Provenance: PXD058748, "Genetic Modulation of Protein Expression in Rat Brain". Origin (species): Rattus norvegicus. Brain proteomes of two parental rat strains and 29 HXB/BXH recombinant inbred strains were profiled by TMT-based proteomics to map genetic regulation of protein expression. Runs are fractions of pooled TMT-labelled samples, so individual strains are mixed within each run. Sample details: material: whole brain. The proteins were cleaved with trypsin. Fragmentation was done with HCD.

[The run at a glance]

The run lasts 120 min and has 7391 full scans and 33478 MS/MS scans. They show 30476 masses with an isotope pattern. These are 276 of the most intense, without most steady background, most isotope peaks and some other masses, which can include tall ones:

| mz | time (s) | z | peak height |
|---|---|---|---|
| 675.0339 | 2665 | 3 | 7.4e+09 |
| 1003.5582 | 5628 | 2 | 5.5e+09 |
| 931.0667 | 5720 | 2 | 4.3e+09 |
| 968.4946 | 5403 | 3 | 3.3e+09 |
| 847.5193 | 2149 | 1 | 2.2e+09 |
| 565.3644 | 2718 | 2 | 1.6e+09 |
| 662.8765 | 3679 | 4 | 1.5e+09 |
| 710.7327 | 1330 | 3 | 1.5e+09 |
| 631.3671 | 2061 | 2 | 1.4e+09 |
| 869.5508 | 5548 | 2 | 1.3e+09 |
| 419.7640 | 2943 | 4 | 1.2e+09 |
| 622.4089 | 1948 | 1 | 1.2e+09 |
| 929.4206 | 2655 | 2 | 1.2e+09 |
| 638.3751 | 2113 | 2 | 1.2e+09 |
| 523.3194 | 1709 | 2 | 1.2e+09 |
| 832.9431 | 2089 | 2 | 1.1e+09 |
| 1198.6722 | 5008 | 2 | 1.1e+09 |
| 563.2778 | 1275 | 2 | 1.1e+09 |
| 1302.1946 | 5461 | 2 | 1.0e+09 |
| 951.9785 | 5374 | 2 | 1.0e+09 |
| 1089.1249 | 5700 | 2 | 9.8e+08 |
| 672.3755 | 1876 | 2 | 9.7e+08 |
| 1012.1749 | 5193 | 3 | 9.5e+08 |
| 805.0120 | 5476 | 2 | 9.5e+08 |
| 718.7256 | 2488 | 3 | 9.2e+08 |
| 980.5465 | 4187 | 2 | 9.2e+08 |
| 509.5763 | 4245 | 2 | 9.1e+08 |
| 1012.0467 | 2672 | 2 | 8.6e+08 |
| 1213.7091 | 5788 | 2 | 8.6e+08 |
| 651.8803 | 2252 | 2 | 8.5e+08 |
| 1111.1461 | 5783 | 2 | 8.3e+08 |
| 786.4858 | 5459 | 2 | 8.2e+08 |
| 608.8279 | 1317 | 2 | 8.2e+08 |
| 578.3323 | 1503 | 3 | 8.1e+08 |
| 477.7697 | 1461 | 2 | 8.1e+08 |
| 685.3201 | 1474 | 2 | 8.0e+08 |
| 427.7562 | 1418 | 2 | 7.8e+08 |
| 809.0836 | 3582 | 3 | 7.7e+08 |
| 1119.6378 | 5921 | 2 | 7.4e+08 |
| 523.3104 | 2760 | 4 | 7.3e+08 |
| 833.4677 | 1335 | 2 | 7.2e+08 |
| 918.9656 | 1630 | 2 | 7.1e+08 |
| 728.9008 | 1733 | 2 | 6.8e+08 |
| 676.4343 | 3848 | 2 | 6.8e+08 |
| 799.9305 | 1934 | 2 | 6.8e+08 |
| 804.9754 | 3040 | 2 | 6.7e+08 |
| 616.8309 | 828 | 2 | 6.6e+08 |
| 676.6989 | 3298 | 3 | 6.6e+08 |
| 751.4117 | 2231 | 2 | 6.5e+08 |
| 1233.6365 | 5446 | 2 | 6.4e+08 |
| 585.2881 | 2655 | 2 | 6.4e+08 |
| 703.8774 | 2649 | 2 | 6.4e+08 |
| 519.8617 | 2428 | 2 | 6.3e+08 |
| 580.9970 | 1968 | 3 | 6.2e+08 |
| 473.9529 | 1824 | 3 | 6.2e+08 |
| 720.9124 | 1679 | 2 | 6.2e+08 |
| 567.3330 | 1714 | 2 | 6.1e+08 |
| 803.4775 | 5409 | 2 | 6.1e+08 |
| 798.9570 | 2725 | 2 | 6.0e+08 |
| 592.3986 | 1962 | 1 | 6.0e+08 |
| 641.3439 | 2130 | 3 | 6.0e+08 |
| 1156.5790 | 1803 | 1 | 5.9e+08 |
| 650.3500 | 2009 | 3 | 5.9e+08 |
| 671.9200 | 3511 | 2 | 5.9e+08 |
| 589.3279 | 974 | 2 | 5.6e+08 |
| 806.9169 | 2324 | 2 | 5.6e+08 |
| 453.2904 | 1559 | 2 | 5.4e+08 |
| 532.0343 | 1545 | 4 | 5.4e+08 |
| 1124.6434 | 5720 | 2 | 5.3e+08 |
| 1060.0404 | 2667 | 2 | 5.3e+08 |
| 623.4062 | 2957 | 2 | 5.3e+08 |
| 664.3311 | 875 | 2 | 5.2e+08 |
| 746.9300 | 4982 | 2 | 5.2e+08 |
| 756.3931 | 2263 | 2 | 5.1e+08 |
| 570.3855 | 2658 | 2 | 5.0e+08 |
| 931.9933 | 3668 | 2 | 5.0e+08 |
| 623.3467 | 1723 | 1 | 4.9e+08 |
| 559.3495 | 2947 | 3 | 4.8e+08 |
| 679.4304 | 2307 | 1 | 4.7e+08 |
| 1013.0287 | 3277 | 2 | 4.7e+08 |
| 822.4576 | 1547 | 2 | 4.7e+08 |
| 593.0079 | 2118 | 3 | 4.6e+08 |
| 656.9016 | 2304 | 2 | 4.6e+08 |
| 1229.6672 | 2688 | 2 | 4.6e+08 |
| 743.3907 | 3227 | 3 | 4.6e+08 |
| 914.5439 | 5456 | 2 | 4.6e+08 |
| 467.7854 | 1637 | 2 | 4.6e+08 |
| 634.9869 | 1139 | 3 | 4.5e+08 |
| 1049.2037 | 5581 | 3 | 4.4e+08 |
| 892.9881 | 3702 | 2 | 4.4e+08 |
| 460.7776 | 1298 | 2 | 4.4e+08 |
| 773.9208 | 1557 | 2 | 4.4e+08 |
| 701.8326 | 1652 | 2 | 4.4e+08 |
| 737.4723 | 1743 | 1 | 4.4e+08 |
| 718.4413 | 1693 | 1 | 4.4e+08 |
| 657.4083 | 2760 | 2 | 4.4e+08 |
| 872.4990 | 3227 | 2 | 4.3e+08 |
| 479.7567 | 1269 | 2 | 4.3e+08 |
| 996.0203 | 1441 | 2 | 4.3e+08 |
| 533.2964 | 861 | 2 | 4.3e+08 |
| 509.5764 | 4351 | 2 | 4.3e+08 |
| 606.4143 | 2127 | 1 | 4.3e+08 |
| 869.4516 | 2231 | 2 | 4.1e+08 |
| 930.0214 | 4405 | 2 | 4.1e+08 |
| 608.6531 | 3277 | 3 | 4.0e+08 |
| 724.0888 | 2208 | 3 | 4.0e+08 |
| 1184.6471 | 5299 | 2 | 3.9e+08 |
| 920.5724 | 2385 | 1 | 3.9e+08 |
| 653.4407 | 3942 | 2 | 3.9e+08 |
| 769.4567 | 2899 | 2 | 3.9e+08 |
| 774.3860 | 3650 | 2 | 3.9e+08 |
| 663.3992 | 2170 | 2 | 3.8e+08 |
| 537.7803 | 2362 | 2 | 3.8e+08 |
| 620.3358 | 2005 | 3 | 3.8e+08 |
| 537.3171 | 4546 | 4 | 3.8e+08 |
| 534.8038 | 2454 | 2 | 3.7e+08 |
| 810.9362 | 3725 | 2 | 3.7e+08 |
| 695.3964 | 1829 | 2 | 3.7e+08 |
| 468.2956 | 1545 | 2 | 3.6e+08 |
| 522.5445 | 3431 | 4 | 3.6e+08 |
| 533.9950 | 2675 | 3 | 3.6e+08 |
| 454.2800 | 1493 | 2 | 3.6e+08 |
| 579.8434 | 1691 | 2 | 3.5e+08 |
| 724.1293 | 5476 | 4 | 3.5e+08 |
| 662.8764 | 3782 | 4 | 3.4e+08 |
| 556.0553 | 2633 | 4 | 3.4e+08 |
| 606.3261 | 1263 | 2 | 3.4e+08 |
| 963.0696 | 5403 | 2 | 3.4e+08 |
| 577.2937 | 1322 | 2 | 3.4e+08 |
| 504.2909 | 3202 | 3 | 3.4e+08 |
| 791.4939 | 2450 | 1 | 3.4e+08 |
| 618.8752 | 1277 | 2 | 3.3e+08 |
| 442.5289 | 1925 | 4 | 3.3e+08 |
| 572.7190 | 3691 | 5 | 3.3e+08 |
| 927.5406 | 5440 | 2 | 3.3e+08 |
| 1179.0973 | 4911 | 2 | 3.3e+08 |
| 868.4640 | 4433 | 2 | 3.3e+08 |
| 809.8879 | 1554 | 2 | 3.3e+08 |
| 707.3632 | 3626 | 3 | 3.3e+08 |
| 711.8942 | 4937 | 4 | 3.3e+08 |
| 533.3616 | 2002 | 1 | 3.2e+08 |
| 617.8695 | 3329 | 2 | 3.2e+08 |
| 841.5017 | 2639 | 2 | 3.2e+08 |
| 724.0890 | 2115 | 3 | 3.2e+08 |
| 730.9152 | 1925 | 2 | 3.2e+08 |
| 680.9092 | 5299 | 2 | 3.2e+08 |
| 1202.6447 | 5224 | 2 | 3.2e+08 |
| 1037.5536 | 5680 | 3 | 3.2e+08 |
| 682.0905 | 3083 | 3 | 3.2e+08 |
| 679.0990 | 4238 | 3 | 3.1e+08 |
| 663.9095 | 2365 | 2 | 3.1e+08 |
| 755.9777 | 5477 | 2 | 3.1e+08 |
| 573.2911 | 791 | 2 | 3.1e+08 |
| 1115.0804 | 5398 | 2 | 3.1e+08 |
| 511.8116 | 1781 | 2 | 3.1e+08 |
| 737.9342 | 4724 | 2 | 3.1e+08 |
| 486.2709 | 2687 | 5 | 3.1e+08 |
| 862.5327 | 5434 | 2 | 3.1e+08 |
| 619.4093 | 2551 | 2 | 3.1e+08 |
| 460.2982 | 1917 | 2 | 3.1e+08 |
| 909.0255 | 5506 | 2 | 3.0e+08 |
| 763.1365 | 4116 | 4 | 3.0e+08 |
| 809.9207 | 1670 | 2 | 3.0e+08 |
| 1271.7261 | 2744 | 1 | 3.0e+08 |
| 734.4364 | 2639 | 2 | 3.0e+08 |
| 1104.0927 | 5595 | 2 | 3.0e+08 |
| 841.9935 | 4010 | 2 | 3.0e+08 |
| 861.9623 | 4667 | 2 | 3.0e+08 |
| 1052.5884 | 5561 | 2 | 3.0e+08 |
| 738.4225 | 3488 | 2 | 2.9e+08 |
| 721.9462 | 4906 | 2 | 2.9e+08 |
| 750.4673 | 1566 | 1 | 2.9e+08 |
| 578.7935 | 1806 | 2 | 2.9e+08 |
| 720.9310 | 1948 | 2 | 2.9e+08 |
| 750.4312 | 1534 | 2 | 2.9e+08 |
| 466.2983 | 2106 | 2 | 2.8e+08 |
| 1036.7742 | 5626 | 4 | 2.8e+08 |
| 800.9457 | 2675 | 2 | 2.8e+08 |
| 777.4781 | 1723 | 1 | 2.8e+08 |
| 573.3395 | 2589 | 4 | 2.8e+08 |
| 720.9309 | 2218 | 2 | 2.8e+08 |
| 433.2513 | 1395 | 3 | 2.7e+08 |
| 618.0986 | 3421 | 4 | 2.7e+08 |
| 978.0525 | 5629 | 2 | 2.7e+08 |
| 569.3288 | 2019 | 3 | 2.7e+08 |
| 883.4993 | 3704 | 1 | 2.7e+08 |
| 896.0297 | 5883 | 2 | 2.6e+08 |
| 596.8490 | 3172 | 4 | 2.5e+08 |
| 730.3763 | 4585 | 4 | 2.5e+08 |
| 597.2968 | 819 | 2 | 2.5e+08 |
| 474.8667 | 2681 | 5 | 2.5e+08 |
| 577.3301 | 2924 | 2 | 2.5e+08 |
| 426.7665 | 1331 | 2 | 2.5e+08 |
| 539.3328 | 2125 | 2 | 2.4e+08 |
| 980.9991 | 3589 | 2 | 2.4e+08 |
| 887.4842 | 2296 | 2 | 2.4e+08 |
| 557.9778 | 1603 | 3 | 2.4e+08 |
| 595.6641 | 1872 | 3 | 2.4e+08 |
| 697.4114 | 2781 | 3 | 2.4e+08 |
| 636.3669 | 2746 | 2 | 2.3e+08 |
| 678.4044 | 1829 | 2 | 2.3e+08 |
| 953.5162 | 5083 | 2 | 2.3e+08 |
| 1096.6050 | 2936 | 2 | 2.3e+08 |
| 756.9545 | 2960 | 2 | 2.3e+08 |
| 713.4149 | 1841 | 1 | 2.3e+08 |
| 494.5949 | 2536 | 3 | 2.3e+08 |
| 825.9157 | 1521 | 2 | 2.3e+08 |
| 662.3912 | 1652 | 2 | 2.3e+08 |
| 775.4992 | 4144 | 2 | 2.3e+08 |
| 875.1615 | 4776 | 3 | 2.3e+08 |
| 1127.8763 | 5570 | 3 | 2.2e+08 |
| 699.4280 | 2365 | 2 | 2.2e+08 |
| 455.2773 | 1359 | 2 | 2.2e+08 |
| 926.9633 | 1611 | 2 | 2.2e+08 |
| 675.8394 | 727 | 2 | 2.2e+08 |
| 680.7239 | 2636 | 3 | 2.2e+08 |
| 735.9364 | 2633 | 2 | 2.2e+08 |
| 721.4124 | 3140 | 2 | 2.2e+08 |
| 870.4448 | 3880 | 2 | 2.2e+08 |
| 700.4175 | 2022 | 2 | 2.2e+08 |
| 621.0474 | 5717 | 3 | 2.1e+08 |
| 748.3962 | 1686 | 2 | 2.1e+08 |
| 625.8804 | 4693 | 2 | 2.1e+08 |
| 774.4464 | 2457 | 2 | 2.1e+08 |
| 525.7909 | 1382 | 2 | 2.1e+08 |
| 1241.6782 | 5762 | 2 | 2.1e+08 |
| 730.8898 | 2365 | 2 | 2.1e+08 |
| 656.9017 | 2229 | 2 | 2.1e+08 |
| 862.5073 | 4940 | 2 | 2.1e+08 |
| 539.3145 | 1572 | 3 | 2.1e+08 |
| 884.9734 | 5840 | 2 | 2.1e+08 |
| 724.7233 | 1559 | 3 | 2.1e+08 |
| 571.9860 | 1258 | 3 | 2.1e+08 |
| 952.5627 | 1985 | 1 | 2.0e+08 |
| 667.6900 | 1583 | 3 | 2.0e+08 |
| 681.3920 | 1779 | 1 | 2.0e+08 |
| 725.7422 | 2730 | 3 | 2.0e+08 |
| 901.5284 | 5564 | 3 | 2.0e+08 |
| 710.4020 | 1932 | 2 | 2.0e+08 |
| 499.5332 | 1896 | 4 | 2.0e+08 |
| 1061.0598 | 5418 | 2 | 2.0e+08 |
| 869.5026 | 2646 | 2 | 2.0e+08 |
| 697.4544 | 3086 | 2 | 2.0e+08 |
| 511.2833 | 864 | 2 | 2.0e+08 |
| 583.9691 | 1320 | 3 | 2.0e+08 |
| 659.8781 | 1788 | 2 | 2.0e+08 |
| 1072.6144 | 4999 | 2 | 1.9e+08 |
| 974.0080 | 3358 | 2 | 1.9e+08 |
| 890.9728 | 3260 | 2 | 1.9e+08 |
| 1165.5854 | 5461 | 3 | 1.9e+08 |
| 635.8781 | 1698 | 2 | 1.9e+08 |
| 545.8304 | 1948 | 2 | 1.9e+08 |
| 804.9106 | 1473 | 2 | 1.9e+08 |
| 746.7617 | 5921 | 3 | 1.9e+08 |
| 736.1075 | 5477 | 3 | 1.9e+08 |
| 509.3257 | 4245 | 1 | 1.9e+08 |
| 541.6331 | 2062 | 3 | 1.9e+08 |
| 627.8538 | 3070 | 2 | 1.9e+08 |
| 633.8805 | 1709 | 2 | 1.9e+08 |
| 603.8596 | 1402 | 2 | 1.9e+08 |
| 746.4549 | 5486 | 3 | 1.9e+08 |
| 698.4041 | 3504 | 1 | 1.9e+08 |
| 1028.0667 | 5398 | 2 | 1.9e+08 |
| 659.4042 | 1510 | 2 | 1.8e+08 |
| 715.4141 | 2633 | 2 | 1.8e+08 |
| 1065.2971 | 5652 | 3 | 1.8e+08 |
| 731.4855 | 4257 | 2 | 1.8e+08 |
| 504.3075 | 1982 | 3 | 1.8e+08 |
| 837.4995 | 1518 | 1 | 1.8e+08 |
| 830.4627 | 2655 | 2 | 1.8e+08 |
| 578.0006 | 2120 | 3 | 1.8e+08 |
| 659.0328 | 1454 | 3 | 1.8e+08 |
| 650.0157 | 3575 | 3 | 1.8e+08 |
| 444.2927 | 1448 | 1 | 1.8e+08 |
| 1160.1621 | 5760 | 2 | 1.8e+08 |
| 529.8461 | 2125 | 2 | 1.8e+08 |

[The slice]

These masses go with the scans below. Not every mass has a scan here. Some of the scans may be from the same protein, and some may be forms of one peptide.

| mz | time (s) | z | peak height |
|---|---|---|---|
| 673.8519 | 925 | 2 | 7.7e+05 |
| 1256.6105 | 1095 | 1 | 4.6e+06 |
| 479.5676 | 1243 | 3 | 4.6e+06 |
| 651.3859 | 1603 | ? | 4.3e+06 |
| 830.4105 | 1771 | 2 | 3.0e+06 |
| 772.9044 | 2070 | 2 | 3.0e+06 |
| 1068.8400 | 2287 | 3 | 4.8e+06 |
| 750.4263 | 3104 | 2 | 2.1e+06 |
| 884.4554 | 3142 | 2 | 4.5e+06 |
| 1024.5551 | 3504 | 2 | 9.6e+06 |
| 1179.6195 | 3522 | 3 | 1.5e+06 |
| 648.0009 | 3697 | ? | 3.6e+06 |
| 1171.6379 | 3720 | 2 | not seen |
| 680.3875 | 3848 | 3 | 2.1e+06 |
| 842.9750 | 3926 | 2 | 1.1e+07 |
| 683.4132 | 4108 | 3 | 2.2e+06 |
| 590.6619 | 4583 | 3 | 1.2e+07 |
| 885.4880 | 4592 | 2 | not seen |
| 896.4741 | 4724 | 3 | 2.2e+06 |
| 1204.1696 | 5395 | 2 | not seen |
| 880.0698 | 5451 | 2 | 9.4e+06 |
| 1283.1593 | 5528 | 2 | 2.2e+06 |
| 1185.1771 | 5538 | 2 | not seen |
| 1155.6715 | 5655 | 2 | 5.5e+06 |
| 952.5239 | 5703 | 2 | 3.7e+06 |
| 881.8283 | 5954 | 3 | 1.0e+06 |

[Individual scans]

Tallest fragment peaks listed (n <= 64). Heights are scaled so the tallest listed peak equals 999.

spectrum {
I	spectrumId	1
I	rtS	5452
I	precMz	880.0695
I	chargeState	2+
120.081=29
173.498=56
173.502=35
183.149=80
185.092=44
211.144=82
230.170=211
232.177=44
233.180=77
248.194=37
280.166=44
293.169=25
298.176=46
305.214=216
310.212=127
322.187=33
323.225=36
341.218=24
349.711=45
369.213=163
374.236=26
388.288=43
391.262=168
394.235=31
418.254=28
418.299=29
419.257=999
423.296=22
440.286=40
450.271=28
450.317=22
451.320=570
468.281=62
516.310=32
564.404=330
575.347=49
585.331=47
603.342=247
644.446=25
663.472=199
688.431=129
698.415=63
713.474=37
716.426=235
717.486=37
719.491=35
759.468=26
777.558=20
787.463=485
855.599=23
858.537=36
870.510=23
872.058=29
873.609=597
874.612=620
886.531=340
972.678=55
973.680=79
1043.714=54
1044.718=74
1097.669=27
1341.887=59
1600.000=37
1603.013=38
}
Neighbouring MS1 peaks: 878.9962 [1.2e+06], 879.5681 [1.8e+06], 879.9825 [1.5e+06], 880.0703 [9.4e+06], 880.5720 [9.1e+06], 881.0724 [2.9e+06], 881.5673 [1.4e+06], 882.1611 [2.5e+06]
Interpreted peaks: 451.320 y1 | 564.404 y2 | 663.472 y3 | 873.609 y5 | 972.678 y6 | 1043.714 y7 | 419.257 b1 | 516.310 b2 | 603.342 b3 | 716.426 b4 | 787.463 b5 | 886.531 b6 | 585.331 b3-H2O | 698.415 b4-H2O | 391.262 a1 | 575.347 a3 | 688.431 a4 | 759.468 a5 | 858.537 a6 | 183.149 internal-PI-CO | 185.092 internal-PS | 211.144 internal-PI | 280.166 internal-PSI-H2O | 298.176 internal-PSI | 310.212 internal-VPI | 369.213 internal-PSIA | 423.296 internal-PIVL | 468.281 internal-PSIAV | 305.214 whole tag | 874.612 y5 13C
ID: (tmtpro)-NPSIAVPIVLK(tmtpro) (prob. 0.99)

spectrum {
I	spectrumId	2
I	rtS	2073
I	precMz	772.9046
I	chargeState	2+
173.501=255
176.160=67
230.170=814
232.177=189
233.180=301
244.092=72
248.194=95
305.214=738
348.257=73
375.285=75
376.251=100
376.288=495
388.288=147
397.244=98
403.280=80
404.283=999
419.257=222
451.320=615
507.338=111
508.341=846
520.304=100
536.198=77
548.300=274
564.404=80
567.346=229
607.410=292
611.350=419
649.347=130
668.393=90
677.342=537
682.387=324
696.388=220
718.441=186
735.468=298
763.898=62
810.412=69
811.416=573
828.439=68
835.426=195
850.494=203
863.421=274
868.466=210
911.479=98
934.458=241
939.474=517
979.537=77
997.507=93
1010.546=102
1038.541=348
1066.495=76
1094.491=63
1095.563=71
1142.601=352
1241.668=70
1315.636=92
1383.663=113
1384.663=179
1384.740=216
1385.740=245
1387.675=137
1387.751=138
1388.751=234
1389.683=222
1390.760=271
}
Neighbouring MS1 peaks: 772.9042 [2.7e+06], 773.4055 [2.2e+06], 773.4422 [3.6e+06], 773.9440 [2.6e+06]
Interpreted peaks: 451.320 y1 | 611.350 y2 | 682.387 y3 | 868.466 y4 | 997.507 y5 | 419.257 b1 | 548.300 b2 | 677.342 b3 | 863.421 b4 | 934.458 b5 | 1094.491 b6 | 520.304 a2 | 649.347 a3 | 835.426 a4 | 1066.495 a6 | 763.898 precursor-H2O²⁺ | 305.214 whole tag
ID: (tmtpro)-NEEWAC(cam)K(tmtpro) (prob. 0.99)

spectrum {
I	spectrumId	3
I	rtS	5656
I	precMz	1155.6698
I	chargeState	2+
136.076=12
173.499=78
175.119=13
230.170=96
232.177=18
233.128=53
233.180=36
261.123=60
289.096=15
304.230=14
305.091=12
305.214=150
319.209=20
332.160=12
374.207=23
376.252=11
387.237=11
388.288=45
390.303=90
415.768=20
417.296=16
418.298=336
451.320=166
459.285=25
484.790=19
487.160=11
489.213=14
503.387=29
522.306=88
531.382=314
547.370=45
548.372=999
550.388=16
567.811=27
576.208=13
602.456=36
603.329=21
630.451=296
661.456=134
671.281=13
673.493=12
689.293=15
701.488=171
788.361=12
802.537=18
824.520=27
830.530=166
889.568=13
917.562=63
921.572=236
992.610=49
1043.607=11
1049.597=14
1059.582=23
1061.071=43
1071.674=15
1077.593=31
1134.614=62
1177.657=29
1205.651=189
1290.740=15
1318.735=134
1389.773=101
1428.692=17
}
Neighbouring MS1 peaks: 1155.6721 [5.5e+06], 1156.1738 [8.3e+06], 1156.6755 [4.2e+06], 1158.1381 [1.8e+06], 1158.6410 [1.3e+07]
Interpreted peaks: 451.320 y1 | 548.372 y2 | 661.456 y3 | 824.520 y4 | 921.572 y5 | 992.610 y6 | 418.298 b1 | 531.382 b2 | 630.451 b3 | 701.488 b4 | 830.530 b5 | 917.562 b6 | 1077.593 b7 | 1134.614 b8 | 1205.651 b9 | 1318.735 b10 | 1389.773 b11 | 1059.582 b7-H2O | 390.303 a1 | 503.387 a2 | 602.456 a3 | 673.493 a4 | 802.537 a5 | 889.568 a6 | 1049.597 a7 | 1177.657 a9 | 1290.740 a10 | 233.128 internal-PY-CO | 261.123 internal-PY | 289.096 internal-C(cam)GA | 305.091 internal-SC(cam)G | 332.160 internal-APY | 374.207 internal-PYL | 136.076 imm(Y) | 305.214 whole tag
ID: (tmtpro)-LLVAESC(cam)GALAPYLPK(tmtpro) (prob. 0.99)

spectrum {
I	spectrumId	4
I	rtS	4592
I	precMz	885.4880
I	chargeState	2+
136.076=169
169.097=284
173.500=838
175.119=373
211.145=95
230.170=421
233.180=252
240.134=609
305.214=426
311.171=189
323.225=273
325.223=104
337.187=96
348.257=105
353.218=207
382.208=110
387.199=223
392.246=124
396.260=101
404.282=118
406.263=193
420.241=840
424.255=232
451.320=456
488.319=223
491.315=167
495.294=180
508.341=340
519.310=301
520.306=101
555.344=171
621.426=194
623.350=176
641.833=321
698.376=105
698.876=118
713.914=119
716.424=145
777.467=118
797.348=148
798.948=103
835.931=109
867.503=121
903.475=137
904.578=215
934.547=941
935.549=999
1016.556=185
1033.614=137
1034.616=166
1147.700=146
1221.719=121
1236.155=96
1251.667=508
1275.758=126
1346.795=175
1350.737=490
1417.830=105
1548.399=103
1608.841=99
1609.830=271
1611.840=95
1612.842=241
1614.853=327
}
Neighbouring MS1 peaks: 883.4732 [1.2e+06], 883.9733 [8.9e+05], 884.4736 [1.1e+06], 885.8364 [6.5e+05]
Interpreted peaks: 175.119 y1 | 488.319 y4 | 867.503 y7 | 1251.667 y11 | 1350.737 y12 | 420.241 b1 | 519.310 b2 | 903.475 b6 | 1016.556 b7 | 641.833 b9²⁺ | 698.376 b10²⁺ | 392.246 a1 | 491.315 a2 | 305.214 whole tag | 698.876 b10²⁺ 13C
ID: (tmtpro)-DVPASELHELLSR (prob. 0.99)

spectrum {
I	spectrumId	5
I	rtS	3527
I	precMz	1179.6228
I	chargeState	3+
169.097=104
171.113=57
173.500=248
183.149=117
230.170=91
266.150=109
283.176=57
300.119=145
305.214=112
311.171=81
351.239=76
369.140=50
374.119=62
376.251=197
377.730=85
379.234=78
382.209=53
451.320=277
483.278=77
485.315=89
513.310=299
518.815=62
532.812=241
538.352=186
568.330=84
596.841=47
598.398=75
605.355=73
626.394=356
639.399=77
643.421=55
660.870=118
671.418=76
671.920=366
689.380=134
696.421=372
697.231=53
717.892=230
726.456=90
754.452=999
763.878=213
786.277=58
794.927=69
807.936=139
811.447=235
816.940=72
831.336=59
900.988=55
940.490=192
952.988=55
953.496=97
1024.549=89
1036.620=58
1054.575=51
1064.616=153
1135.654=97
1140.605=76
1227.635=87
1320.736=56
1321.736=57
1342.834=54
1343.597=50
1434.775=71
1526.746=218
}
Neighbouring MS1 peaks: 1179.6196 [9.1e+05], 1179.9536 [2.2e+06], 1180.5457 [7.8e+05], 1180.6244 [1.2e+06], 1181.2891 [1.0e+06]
Interpreted peaks: 451.320 y1 | 538.352 y2 | 639.399 y3 | 696.421 y4 | 811.447 y5 | 940.490 y6 | 1140.605 y8 | 1227.635 y9 | 1526.746 y12 | 763.878 y12²⁺ | 952.988 y16²⁺ | 376.251 b1 | 513.310 b2 | 626.394 b3 | 754.452 b4 | 377.730 b4²⁺ | 483.278 b7²⁺ | 1064.616 b8 | 532.812 b8²⁺ | 1135.654 b9 | 568.330 b9²⁺ | 596.841 b10²⁺ | 1320.736 b11 | 660.870 b11²⁺ | 689.380 b12²⁺ | 1434.775 b13 | 717.892 b13²⁺ | 816.940 b15²⁺ | 900.988 b17²⁺ | 1054.575 b20²⁺ | 807.936 b15-H2O²⁺ | 485.315 a2 | 598.398 a3 | 726.456 a4 | 1036.620 a8 | 169.097 internal-PA | 171.113 internal-VA | 266.150 internal-PAP | 300.119 internal-PSD | 311.171 internal-PGGV | 379.234 internal-PAPL | 382.209 internal-PGGVA | 305.214 whole tag | 953.496 y16²⁺ 13C | 1321.736 b11 13C
ID: (tmtpro)-AHLQPGGVAGQGGPTPAPLPSDSSLEDGTSK(tmtpro) (prob. 0.99)

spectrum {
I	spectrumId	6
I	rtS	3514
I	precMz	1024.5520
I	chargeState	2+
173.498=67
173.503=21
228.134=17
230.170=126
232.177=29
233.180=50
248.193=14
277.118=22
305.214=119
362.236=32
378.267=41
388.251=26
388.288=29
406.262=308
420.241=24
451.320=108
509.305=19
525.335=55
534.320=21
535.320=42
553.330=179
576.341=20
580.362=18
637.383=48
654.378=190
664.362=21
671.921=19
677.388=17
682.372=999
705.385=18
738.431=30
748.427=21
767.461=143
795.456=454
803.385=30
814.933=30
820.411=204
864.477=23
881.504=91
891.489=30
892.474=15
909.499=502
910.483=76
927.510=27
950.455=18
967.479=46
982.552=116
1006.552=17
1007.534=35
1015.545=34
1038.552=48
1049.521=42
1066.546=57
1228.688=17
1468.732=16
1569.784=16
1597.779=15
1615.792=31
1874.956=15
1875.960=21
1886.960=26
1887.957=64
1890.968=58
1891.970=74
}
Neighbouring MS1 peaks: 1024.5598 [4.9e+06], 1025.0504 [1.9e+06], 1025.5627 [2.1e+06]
Interpreted peaks: 451.320 y1 | 580.362 y2 | 637.383 y3 | 738.431 y4 | 982.552 y6 | 1228.688 y8 | 814.933 y11²⁺ | 420.241 b1 | 576.341 b2 | 705.385 b3 | 820.411 b4 | 967.479 b5 | 1066.546 b6 | 1468.732 b10 | 1597.779 b11 | 803.385 b4-NH3 | 950.455 b5-NH3 | 1049.521 b6-NH3 | 677.388 a3 | 1038.552 a6 | 1569.784 a11 | 1015.545 precursor-H2O²⁺ | 305.214 whole tag
ID: (tmtpro)-DREDFVPFTGEK(tmtpro) (prob. 0.99)

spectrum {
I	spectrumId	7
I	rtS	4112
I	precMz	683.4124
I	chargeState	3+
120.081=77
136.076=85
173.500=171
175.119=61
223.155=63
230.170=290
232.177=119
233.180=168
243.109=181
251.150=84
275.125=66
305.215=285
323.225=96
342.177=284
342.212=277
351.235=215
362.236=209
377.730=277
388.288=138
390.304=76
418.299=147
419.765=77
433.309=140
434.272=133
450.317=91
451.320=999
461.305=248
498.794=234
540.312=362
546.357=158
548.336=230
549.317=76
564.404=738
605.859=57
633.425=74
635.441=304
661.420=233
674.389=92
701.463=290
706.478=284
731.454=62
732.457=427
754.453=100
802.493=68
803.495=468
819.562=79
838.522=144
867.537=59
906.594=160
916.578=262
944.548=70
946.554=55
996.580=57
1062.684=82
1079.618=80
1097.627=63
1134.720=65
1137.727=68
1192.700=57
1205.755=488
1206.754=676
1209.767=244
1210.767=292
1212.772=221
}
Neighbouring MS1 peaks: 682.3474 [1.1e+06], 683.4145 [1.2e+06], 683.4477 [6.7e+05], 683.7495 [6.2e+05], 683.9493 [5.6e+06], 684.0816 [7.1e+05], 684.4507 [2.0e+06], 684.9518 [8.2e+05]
Interpreted peaks: 451.320 y1 | 564.404 y2 | 701.463 y3 | 351.235 y3²⁺ | 838.522 y4 | 419.765 y4²⁺ | 418.299 b1 | 546.357 b2 | 342.212 b3²⁺ | 754.453 b4 | 377.730 b4²⁺ | 867.537 b5 | 434.272 b5²⁺ | 996.580 b6 | 498.794 b6²⁺ | 1097.627 b7 | 549.317 b7²⁺ | 605.859 b8²⁺ | 674.389 b9²⁺ | 433.309 y1-H2O | 1079.618 b7-H2O | 540.312 b7-H2O²⁺ | 1192.700 b8-H2O | 390.304 a1 | 305.215 whole tag
ID: (tmtpro)-IQHALETIHHLK(tmtpro) (prob. 0.99)

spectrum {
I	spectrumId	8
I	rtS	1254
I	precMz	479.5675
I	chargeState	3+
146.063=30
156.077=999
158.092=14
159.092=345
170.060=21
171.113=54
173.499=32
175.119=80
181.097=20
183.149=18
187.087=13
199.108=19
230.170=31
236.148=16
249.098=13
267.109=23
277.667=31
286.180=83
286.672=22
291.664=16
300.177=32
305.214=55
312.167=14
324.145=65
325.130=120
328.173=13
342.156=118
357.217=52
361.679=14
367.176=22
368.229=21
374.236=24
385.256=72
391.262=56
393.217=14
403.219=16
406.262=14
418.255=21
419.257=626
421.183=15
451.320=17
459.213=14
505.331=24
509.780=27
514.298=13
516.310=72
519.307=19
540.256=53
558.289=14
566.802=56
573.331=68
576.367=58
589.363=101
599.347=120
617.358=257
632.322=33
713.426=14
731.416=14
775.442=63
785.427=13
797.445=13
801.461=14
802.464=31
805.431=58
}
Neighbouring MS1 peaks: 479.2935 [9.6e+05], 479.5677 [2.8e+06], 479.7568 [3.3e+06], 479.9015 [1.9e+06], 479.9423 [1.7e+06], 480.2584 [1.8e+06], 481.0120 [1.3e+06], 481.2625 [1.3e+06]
Interpreted peaks: 175.119 y1 | 385.256 y3 | 514.298 y4 | 805.431 y7 | 403.219 y7²⁺ | 509.780 y9²⁺ | 566.802 y10²⁺ | 632.322 y11²⁺ | 158.092 y1-NH3 | 368.229 y3-NH3 | 558.289 y10-NH3²⁺ | 146.063 a1
ID: (ac)-MMNGRPGHEPLR (prob. 0.90)

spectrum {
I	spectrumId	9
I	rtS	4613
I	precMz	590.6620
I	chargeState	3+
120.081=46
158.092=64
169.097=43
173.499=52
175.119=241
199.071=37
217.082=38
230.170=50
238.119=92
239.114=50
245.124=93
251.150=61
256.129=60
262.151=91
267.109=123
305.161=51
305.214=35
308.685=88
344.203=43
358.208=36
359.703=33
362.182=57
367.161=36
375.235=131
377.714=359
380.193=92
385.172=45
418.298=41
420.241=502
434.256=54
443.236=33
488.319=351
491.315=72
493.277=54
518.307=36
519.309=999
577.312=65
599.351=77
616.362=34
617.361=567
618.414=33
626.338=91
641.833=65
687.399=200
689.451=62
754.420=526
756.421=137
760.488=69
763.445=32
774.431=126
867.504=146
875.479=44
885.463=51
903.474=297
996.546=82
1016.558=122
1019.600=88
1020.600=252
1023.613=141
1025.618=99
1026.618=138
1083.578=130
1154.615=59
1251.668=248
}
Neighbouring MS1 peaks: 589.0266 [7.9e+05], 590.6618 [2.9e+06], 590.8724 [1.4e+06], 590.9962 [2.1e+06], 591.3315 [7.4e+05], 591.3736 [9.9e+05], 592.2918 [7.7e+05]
Same neutral mass as scan 4, at another charge and at about the same time. Recurring here: scan 4's b2, b6, b7, b9²⁺, y1, y4, y7 and y11.
Interpreted peaks: 175.119 y1 | 262.151 y2 | 375.235 y3 | 488.319 y4 | 617.361 y5 | 754.420 y6 | 377.714 y6²⁺ | 867.504 y7 | 434.256 y7²⁺ | 996.546 y8 | 1083.578 y9 | 1154.615 y10 | 1251.668 y11 | 626.338 y11²⁺ | 420.241 b1 | 519.309 b2 | 616.362 b3 | 687.399 b4 | 774.431 b5 | 903.474 b6 | 1016.558 b7 | 577.312 b8²⁺ | 641.833 b9²⁺ | 158.092 y1-NH3 | 245.124 y2-NH3 | 358.208 y3-NH3 | 599.351 y5-H2O | 756.421 b5-H2O | 885.463 b6-H2O | 491.315 a2 | 875.479 a6 | 169.097 internal-PA | 199.071 internal-SE-H2O | 217.082 internal-SE | 238.119 internal-PAS-H2O | 239.114 internal-HE-CO | 251.150 internal-LH | 256.129 internal-PAS | 267.109 internal-HE | 362.182 internal-ELH-H2O | 380.193 internal-ELH | 385.172 internal-PASE | 493.277 internal-LHEL | 305.214 whole tag
ID: (tmtpro)-DVPASELHELLSR (prob. 0.99)

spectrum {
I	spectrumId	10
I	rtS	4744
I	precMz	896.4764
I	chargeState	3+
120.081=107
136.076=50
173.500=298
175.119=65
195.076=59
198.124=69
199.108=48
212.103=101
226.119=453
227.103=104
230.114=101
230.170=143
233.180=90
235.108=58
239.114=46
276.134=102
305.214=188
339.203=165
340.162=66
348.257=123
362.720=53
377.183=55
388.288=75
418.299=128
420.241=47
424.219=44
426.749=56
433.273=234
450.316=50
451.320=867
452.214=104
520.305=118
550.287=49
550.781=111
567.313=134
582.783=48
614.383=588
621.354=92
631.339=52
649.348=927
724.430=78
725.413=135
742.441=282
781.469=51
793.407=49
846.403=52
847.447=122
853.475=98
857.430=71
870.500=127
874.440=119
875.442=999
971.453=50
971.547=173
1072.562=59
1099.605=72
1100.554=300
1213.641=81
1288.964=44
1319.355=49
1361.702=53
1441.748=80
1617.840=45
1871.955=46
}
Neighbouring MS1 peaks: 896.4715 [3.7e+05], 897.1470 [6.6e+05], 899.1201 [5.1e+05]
Interpreted peaks: 451.320 y1 | 614.383 y2 | 742.441 y3 | 870.500 y4 | 971.547 y5 | 1099.605 y6 | 1361.702 y8 | 433.273 b1 | 520.305 b2 | 649.348 b3 | 875.442 b5 | 1100.554 b7 | 1213.641 b8 | 1441.748 b10 | 724.430 y3-H2O | 725.413 y3-NH3 | 853.475 y4-NH3 | 631.339 b3-H2O | 857.430 b5-H2O | 621.354 a3 | 847.447 a5 | 1072.562 a7 | 198.124 internal-PQ-CO | 199.108 internal-EP-CO | 212.103 internal-QT-H2O | 226.119 internal-PQ | 227.103 internal-EP | 230.114 internal-QT | 276.134 internal-FQ | 339.203 internal-PQI | 377.183 internal-FQT | 452.214 internal-PEPQ | 567.313 internal-PQILD | 120.081 imm(F) | 136.076 imm(Y) | 305.214 whole tag
ID: (tmtpro)-QSEPEPQILDFQTQQYK(tmtpro) (prob. 0.99)

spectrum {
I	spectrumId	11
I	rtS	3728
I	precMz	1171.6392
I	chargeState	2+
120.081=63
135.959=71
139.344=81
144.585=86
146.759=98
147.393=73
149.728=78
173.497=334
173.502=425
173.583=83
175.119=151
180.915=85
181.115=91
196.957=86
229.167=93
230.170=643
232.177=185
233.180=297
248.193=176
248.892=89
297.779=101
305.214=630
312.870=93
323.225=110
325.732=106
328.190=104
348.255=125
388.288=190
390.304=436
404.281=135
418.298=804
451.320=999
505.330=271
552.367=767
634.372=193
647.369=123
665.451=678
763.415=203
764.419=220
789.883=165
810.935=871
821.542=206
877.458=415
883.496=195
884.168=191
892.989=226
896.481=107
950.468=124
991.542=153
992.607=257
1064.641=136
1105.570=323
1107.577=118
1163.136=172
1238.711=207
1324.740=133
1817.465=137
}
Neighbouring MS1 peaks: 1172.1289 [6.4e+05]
Interpreted peaks: 451.320 y1 | 552.367 y2 | 665.451 y3 | 821.542 y5 | 992.607 y7 | 418.298 b1 | 505.330 b2 | 634.372 b3 | 763.415 b4 | 877.458 b5 | 1105.570 b7 | 390.304 a1 | 305.214 whole tag
ID: (tmtpro)-LSEENIDSSAGNGVLTK(tmtpro) (prob. 0.99)

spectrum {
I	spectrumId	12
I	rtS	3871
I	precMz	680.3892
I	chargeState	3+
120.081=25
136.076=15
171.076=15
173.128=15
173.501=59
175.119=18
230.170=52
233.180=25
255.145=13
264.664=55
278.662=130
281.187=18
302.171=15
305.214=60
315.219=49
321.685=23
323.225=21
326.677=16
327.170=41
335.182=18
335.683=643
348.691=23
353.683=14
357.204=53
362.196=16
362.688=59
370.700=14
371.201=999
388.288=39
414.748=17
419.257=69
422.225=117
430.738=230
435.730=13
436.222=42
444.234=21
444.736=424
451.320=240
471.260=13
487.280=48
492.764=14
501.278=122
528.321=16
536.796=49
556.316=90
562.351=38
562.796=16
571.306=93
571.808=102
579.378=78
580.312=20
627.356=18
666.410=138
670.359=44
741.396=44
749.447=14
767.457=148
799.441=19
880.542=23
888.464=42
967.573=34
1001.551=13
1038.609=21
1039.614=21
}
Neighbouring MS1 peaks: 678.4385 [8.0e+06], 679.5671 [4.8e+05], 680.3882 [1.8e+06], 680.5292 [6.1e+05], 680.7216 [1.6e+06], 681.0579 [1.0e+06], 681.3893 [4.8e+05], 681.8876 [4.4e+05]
Interpreted peaks: 451.320 y1 | 579.378 y2 | 666.410 y3 | 767.457 y4 | 880.542 y5 | 967.573 y6 | 1038.609 y7 | 419.257 b1 | 556.316 b2 | 278.662 b2²⁺ | 670.359 b3 | 335.683 b3²⁺ | 741.396 b4 | 371.201 b4²⁺ | 888.464 b5 | 444.736 b5²⁺ | 1001.551 b6 | 501.278 b6²⁺ | 536.796 b7²⁺ | 580.312 b8²⁺ | 562.351 y2-NH3 | 749.447 y4-H2O | 326.677 b3-H2O²⁺ | 327.170 b3-NH3²⁺ | 362.196 b4-H2O²⁺ | 362.688 b4-NH3²⁺ | 435.730 b5-H2O²⁺ | 436.222 b5-NH3²⁺ | 492.764 b6-NH3²⁺ | 571.306 b8-H2O²⁺ | 528.321 a2 | 302.171 internal-SLT | 120.081 imm(F) | 305.214 whole tag | 571.808 b8-H2O²⁺ 13C | 1039.614 y7 13C
ID: (tmtpro)-NHNAFLASLTSQK(tmtpro) (prob. 0.99)

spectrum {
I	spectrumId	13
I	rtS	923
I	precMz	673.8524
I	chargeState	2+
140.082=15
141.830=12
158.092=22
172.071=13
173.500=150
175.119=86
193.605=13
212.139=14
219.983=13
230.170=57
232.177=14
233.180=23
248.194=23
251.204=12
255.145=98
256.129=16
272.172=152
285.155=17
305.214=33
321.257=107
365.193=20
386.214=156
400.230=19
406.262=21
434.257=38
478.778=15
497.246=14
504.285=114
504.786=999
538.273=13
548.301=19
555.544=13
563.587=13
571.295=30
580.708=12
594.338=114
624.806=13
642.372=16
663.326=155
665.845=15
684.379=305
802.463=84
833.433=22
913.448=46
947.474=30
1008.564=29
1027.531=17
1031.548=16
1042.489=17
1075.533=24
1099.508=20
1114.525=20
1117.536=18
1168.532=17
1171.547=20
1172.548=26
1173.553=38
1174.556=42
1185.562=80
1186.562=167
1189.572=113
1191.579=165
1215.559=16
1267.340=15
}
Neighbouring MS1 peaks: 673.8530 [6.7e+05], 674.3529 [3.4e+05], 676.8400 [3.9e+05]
Interpreted peaks: 175.119 y1 | 272.172 y2 | 400.230 y3 | 571.295 y5 | 684.379 y6 | 913.448 y8 | 434.257 b1 | 548.301 b2 | 663.326 b3 | 833.433 b5 | 947.474 b6 | 1075.533 b7 | 158.092 y1-NH3 | 255.145 y2-NH3 | 497.246 y4-NH3 | 406.262 a1 | 285.155 internal-LGN | 305.214 whole tag
ID: (tmtpro)-ENDLGNQPR (prob. 0.99)

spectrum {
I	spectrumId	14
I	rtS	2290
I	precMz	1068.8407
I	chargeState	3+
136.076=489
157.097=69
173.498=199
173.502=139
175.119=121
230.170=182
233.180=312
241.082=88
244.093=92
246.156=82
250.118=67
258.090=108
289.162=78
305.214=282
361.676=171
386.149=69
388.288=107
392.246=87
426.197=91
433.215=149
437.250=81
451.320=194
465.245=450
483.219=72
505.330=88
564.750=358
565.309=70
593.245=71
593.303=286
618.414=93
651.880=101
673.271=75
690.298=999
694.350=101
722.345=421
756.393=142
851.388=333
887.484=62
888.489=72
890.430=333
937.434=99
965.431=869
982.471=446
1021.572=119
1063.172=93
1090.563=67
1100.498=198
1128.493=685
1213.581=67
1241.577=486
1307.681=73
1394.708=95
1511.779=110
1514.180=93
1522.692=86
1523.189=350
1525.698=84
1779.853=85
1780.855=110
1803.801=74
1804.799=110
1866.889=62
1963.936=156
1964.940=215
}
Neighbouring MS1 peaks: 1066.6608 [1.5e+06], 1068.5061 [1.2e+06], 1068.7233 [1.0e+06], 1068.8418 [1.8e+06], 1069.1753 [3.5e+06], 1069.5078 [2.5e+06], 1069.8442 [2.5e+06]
Interpreted peaks: 175.119 y1 | 289.162 y3 | 433.215 y5 | 593.245 y6 | 690.298 y7 | 1307.681 y10 | 1394.708 y11 | 1779.853 y14 | 890.430 y14²⁺ | 1866.889 y15 | 1963.936 y16 | 982.471 y16²⁺ | 465.245 b1 | 593.303 b2 | 722.345 b3 | 851.388 b4 | 965.431 b5 | 1128.493 b6 | 1241.577 b7 | 673.271 y7-NH3 | 437.250 a1 | 565.309 a2 | 694.350 a3 | 937.434 a5 | 1100.498 a6 | 1213.581 a7 | 1063.172 precursor-NH3³⁺ | 244.093 internal-EN | 258.090 internal-PC(cam) | 386.149 internal-PC(cam)Q | 136.076 imm(Y) | 305.214 whole tag | 1780.855 y14 13C | 1964.940 y16 13C
ID: (tmtpro)-C(cam)QEENYLPSPC(cam)QSGQK(tmtpro)PC(cam)GSGGR (prob. 0.99)

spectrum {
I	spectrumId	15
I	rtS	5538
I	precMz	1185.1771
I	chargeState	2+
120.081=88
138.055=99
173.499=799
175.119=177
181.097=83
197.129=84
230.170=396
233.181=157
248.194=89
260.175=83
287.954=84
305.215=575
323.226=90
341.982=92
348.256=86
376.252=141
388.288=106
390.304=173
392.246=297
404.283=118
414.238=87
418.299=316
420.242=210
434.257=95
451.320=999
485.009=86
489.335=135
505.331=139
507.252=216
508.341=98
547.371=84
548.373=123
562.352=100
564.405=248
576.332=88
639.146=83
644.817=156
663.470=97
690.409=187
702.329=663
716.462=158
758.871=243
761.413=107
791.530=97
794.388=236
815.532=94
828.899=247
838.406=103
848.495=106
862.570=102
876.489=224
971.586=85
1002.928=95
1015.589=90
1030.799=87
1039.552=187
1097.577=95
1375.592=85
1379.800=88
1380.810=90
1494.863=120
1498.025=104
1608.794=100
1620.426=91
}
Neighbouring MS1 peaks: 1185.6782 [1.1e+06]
Interpreted peaks: 451.320 y1 | 564.405 y2 | 663.470 y3 | 791.530 y4 | 862.570 y5 | 392.246 b1 | 505.331 b2 | 562.352 b3 | 690.409 b4 | 876.489 b5 | 1039.552 b6 | 848.495 a5 | 305.215 whole tag
ID: (tmtpro)-SIGQWYGPNTVAQVLK(tmtpro) (prob. 0.99)

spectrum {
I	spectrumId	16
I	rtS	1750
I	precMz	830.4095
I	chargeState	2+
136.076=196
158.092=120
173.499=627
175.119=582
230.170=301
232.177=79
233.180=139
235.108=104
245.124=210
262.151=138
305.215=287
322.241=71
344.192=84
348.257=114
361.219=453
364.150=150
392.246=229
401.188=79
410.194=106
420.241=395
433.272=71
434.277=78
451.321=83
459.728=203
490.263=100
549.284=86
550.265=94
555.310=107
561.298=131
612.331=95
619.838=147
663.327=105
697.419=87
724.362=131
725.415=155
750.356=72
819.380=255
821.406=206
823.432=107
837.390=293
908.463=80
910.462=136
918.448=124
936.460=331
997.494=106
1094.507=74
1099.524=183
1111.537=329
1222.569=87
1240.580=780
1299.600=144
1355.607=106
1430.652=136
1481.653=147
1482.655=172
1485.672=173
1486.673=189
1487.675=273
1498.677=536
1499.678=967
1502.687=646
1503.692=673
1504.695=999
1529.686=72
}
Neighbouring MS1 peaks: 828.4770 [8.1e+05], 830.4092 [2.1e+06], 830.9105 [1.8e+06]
Interpreted peaks: 175.119 y1 | 262.151 y2 | 361.219 y3 | 490.263 y4 | 561.298 y5 | 724.362 y6 | 823.432 y7 | 910.462 y8 | 997.494 y9 | 1111.537 y10 | 1240.580 y11 | 420.241 b1 | 549.284 b2 | 663.327 b3 | 750.356 b4 | 837.390 b5 | 936.460 b6 | 1099.524 b7 | 1299.600 b9 | 158.092 y1-NH3 | 245.124 y2-NH3 | 344.192 y3-NH3 | 1094.507 y10-NH3 | 1222.569 y11-H2O | 819.380 b5-H2O | 918.448 b6-H2O | 392.246 a1 | 908.463 a6 | 821.406 precursor-H2O²⁺ | 235.108 internal-YA | 364.150 internal-YAE | 136.076 imm(Y) | 305.215 whole tag
ID: (tmtpro)-DENSSVYAEVSR (prob. 0.99)

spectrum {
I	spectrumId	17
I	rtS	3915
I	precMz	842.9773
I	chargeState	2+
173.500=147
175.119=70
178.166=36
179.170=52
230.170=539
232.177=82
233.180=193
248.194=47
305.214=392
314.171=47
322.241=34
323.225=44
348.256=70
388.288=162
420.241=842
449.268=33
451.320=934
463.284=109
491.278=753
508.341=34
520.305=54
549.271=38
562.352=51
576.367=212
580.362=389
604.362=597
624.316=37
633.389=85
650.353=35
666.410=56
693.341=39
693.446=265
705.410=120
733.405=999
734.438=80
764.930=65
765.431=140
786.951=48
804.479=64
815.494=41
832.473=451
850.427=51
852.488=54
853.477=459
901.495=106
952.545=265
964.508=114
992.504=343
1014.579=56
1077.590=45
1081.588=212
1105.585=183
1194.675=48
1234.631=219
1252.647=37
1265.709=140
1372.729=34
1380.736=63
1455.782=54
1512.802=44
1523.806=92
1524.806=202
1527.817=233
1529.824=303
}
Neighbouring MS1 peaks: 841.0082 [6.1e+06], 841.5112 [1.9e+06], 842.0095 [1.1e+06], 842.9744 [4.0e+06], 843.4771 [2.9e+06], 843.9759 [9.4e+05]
Interpreted peaks: 451.320 y1 | 580.362 y2 | 693.446 y3 | 853.477 y4 | 952.545 y5 | 1081.588 y6 | 1194.675 y7 | 1265.709 y8 | 420.241 b1 | 491.278 b2 | 604.362 b3 | 733.405 b4 | 832.473 b5 | 992.504 b6 | 1105.585 b7 | 1234.631 b8 | 562.352 y2-H2O | 463.284 a2 | 576.367 a3 | 705.410 a4 | 804.479 a5 | 964.508 a6 | 1077.590 a7 | 314.171 internal-AIE | 305.214 whole tag
ID: (tmtpro)-DAIEVC(cam)LEK(tmtpro) (prob. 0.99)

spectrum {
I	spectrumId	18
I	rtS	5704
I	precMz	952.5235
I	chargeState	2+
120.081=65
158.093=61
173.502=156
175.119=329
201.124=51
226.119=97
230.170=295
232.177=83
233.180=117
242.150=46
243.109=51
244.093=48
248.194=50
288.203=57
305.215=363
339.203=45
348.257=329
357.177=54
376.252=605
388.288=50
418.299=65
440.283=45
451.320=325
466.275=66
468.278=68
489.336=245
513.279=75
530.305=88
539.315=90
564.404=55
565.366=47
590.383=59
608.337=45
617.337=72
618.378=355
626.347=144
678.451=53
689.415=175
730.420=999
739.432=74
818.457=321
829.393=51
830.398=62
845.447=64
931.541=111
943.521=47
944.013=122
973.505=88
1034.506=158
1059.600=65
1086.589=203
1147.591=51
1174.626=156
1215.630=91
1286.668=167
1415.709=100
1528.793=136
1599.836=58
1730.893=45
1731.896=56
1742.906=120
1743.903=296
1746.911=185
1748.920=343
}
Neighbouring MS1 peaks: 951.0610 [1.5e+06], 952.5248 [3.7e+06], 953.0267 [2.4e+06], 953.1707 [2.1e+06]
Interpreted peaks: 175.119 y1 | 288.203 y2 | 530.305 y4 | 617.337 y5 | 730.420 y6 | 845.447 y7 | 973.505 y8 | 1086.589 y9 | 1215.630 y10 | 1286.668 y11 | 1415.709 y12 | 1528.793 y13 | 376.252 b1 | 489.336 b2 | 618.378 b3 | 689.415 b4 | 818.457 b5 | 931.541 b6 | 1059.600 b7 | 1174.626 b8 | 158.093 y1-NH3 | 513.279 y4-NH3 | 348.257 a1 | 590.383 a3 | 943.521 precursor-H2O²⁺ | 944.013 precursor-NH3²⁺ | 201.124 internal-LS | 242.150 internal-LQ | 243.109 internal-NQ | 244.093 internal-QD | 357.177 internal-LQD | 305.215 whole tag
ID: (tmtpro)-ALEAELQDLSNQLR (prob. 0.99)

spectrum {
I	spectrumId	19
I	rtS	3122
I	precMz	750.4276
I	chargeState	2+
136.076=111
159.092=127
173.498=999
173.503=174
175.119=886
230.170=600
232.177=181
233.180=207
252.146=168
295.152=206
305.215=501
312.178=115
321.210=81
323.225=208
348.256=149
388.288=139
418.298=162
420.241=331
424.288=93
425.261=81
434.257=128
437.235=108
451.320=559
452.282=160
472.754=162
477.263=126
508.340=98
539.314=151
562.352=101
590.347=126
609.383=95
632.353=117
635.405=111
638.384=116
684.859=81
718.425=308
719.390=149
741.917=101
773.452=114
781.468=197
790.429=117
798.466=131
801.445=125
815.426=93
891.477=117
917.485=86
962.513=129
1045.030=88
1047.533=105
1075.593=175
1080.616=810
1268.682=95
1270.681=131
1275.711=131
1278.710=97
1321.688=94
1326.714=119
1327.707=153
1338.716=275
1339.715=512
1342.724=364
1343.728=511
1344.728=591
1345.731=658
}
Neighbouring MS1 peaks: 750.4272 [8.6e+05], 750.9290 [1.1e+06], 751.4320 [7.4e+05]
Interpreted peaks: 175.119 y1 | 312.178 y2 | 425.261 y3 | 609.383 y5 | 781.468 y7 | 1080.616 y10 | 420.241 b1 | 477.263 b2 | 590.347 b3 | 719.390 b4 | 790.429 b5 | 891.477 b6 | 962.513 b7 | 1075.593 b8 | 295.152 y2-NH3 | 562.352 a3 | 741.917 precursor-NH3²⁺ | 305.215 whole tag
ID: (tmtpro)-DGLEATALLHR (prob. 0.99)

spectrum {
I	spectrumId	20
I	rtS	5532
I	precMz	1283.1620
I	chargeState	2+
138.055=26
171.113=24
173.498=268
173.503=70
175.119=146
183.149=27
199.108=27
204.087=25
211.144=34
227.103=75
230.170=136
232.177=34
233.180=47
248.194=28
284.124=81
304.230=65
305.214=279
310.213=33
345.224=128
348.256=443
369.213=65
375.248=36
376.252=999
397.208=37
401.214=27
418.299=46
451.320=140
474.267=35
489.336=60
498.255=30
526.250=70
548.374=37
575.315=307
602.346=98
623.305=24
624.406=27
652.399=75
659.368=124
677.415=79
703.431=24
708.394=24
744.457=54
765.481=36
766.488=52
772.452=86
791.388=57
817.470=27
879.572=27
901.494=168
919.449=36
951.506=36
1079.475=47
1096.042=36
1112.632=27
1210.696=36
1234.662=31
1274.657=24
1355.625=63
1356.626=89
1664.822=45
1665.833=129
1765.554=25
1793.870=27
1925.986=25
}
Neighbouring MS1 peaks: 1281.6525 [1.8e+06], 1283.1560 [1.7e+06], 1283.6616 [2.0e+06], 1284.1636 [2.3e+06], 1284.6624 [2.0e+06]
Interpreted peaks: 175.119 y1 | 345.224 y3 | 474.267 y4 | 575.315 y5 | 791.388 y7 | 919.449 y8 | 1079.475 y9 | 1355.625 y11 | 1664.822 y14 | 1793.870 y15 | 376.252 b1 | 602.346 b3 | 659.368 b4 | 772.452 b5 | 901.494 b6 | 1210.696 b9 | 348.256 a1 | 744.457 a5 | 1274.657 precursor-NH3²⁺ | 171.113 internal-GI | 183.149 internal-PL-CO | 199.108 internal-PE-CO | 211.144 internal-PL | 227.103 internal-PE | 284.124 internal-PEG | 310.213 internal-PLV | 397.208 internal-PEGI | 526.250 internal-PEGIE | 623.305 internal-PEGIEP | 305.214 whole tag | 1356.626 y11 13C
ID: (tmtpro)-APEGIEPLVYLC(cam)QTDTEAVR (prob. 0.99)

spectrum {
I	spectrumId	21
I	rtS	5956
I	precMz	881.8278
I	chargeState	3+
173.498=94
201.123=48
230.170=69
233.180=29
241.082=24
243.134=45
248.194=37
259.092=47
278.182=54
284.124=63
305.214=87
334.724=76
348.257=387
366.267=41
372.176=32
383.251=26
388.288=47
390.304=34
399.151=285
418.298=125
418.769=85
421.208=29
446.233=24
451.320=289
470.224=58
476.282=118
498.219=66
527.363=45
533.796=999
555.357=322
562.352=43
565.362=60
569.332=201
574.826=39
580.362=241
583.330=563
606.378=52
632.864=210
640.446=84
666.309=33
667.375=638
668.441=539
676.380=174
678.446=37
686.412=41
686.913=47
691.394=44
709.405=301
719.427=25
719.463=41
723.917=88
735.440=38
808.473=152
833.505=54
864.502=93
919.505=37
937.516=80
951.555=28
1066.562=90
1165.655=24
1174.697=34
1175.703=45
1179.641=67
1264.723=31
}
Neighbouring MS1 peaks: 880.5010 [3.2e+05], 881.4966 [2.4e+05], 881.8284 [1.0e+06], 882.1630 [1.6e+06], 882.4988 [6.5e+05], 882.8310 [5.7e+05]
Interpreted peaks: 451.320 y1 | 580.362 y2 | 709.405 y3 | 808.473 y4 | 937.516 y5 | 1066.562 y6 | 1179.641 y7 | 418.298 b1 | 555.357 b2 | 278.182 b2²⁺ | 668.441 b3 | 334.724 b3²⁺ | 383.251 b4²⁺ | 418.769 b5²⁺ | 951.555 b6 | 476.282 b6²⁺ | 533.796 b7²⁺ | 1165.655 b8 | 583.330 b8²⁺ | 1264.723 b9 | 632.864 b9²⁺ | 676.380 b10²⁺ | 562.352 y2-H2O | 691.394 y3-H2O | 919.505 y5-H2O | 667.375 b10-H2O²⁺ | 723.917 b11-H2O²⁺ | 390.304 a1 | 527.363 a2 | 640.446 a3 | 201.123 internal-SI | 241.082 internal-EE-H2O | 243.134 internal-IE | 259.092 internal-EE | 284.124 internal-PAD | 372.176 internal-IEE | 399.151 internal-PADD | 498.219 internal-PADDV | 305.214 whole tag
ID: (tmtpro)-LHLPADDVVSIIEEVEEK(tmtpro) (prob. 0.99)
Likely interfering peptide: (tmtpro)-STIINLLDPPPEVSALINK(tmtpro), 3+, precursor 881.52. Ions: 565.362 y2 | 606.378 b3 | 678.446 y3 | 719.463 b4 | 833.505 b5 | 1174.697 b8

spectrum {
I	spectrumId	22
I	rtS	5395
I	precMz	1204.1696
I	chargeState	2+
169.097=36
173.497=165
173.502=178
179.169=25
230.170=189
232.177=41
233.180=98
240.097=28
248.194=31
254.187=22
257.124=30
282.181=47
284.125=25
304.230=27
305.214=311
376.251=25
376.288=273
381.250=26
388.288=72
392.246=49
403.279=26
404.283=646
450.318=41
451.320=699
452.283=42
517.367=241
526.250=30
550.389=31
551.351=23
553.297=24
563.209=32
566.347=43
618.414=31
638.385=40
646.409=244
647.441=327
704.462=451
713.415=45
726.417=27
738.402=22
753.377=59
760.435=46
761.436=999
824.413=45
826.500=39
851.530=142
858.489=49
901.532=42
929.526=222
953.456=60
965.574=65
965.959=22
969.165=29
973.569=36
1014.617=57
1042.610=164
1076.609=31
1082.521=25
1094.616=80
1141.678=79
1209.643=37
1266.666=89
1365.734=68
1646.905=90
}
Interpreted peaks: 451.320 y1 | 550.389 y2 | 647.441 y3 | 704.462 y4 | 851.530 y5 | 965.574 y6 | 1094.616 y7 | 1209.643 y8 | 1266.666 y9 | 1365.734 y10 | 1646.905 y13 | 404.283 b1 | 517.367 b2 | 646.409 b3 | 761.436 b4 | 858.489 b5 | 929.526 b6 | 1042.610 b7 | 1141.678 b8 | 1076.609 y7-H2O | 376.288 a1 | 618.414 a3 | 901.532 a6 | 1014.617 a7 | 169.097 internal-PA | 282.181 internal-PAI | 284.125 internal-DPA | 381.250 internal-PAIV | 553.297 internal-PAIVGD | 305.214 whole tag
ID: (tmtpro)-VLEDPAIVGDENFGPVK(tmtpro) (prob. 0.99)

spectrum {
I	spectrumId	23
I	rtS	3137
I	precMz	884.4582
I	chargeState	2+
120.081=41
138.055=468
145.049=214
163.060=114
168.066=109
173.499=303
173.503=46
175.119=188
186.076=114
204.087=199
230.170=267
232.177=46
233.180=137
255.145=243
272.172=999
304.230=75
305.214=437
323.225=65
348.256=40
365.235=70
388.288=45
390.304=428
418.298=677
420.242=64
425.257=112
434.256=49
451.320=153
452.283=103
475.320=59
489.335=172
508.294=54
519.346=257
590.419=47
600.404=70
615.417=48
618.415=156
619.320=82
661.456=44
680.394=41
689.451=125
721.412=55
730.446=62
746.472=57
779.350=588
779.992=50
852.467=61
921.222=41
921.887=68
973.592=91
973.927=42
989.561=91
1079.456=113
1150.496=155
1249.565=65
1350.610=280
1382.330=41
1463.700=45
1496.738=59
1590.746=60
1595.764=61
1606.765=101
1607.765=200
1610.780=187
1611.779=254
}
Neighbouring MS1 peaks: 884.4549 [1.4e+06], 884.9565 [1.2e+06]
Interpreted peaks: 175.119 y1 | 272.172 y2 | 619.320 y5 | 779.350 y6 | 1079.456 y9 | 1150.496 y10 | 1249.565 y11 | 1350.610 y12 | 418.298 b1 | 519.346 b2 | 618.415 b3 | 689.451 b4 | 746.472 b5 | 989.561 b7 | 1496.738 b11 | 255.145 y2-NH3 | 600.404 b3-H2O | 390.304 a1 | 590.419 a3 | 661.456 a4 | 120.081 imm(F) | 305.214 whole tag
ID: (tmtpro)-ITVAGQDC(cam)AFEPR (prob. 0.99)

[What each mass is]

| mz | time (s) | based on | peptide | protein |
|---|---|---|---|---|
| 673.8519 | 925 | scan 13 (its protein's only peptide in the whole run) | (tmtpro)-ENDLGNQPR | Tmem67 (rests on one peptide) |
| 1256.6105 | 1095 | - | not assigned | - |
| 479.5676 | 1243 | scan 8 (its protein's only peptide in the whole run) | (ac)-MMNGRPGHEPLR | Ndufc2 (rests on one peptide) |
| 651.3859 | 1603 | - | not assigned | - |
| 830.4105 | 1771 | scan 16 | (tmtpro)-DENSSVYAEVSR | Ttl |
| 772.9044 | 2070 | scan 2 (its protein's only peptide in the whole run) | (tmtpro)-NEEWAC(cam)K(tmtpro) | Osbpl8 (rests on one peptide) |
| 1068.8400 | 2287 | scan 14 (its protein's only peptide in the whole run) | (tmtpro)-C(cam)QEENYLPSPC(cam)QSGQK(tmtpro)PC(cam)GSGGR | Oxt (or a close relative) (rests on one peptide) |
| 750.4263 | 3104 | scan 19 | (tmtpro)-DGLEATALLHR | Plxnb2 |
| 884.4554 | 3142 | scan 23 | (tmtpro)-ITVAGQDC(cam)AFEPR | Plxnb2 |
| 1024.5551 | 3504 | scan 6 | (tmtpro)-DREDFVPFTGEK(tmtpro) | Tmod2 |
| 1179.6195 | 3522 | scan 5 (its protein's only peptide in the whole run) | (tmtpro)-AHLQPGGVAGQGGPTPAPLPSDSSLEDGTSK(tmtpro) | Gprin2 (rests on one peptide) |
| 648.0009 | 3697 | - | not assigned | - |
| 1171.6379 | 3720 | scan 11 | (tmtpro)-LSEENIDSSAGNGVLTK(tmtpro) | Relch |
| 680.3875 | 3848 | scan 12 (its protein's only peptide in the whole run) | (tmtpro)-NHNAFLASLTSQK(tmtpro) | Atrn (rests on one peptide) |
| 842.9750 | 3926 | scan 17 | (tmtpro)-DAIEVC(cam)LEK(tmtpro) | Dmxl2 |
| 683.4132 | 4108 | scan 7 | (tmtpro)-IQHALETIHHLK(tmtpro) | Dmxl2 |
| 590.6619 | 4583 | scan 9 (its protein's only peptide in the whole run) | (tmtpro)-DVPASELHELLSR | Ppp2r5b (rests on one peptide) |
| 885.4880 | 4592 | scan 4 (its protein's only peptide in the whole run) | (tmtpro)-DVPASELHELLSR | Ppp2r5b (rests on one peptide) |
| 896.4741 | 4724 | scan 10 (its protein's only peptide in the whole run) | (tmtpro)-QSEPEPQILDFQTQQYK(tmtpro) | Acox1 (rests on one peptide) |
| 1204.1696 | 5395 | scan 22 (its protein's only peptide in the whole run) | (tmtpro)-VLEDPAIVGDENFGPVK(tmtpro) | Nadk (rests on one peptide) |
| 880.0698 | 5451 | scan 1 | (tmtpro)-NPSIAVPIVLK(tmtpro) | Sin3a |
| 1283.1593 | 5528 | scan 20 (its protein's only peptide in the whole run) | (tmtpro)-APEGIEPLVYLC(cam)QTDTEAVR | Ripor1 (rests on one peptide) |
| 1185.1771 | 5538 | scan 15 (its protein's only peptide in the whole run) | (tmtpro)-SIGQWYGPNTVAQVLK(tmtpro) | Atg4b (rests on one peptide) |
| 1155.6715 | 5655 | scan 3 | (tmtpro)-LLVAESC(cam)GALAPYLPK(tmtpro) | Relch |
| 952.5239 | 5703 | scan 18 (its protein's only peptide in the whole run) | (tmtpro)-ALEAELQDLSNQLR | Ttc27 (rests on one peptide) |
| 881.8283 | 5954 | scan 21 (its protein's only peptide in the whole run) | (tmtpro)-LHLPADDVVSIIEEVEEK(tmtpro) | Vgf (rests on one peptide) |

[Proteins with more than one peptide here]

- Scans 3 and 11: 2 peptides of RAB11-binding protein RELCH (Relch, A0A8I5ZRA1). These scans cover residues 628-643 and 898-914 of its 1226 residues.
- Scans 7 and 17: 2 peptides of Dmx-like 2 (Dmxl2, F1M3W5). These scans cover residues 305-316 and 1737-1745 of its 3056 residues.
- Scans 19 and 23: 2 peptides of Plexin-B2 (Plxnb2, A6K7K6). These scans cover residues 379-389 and 841-853 of its 1841 residues.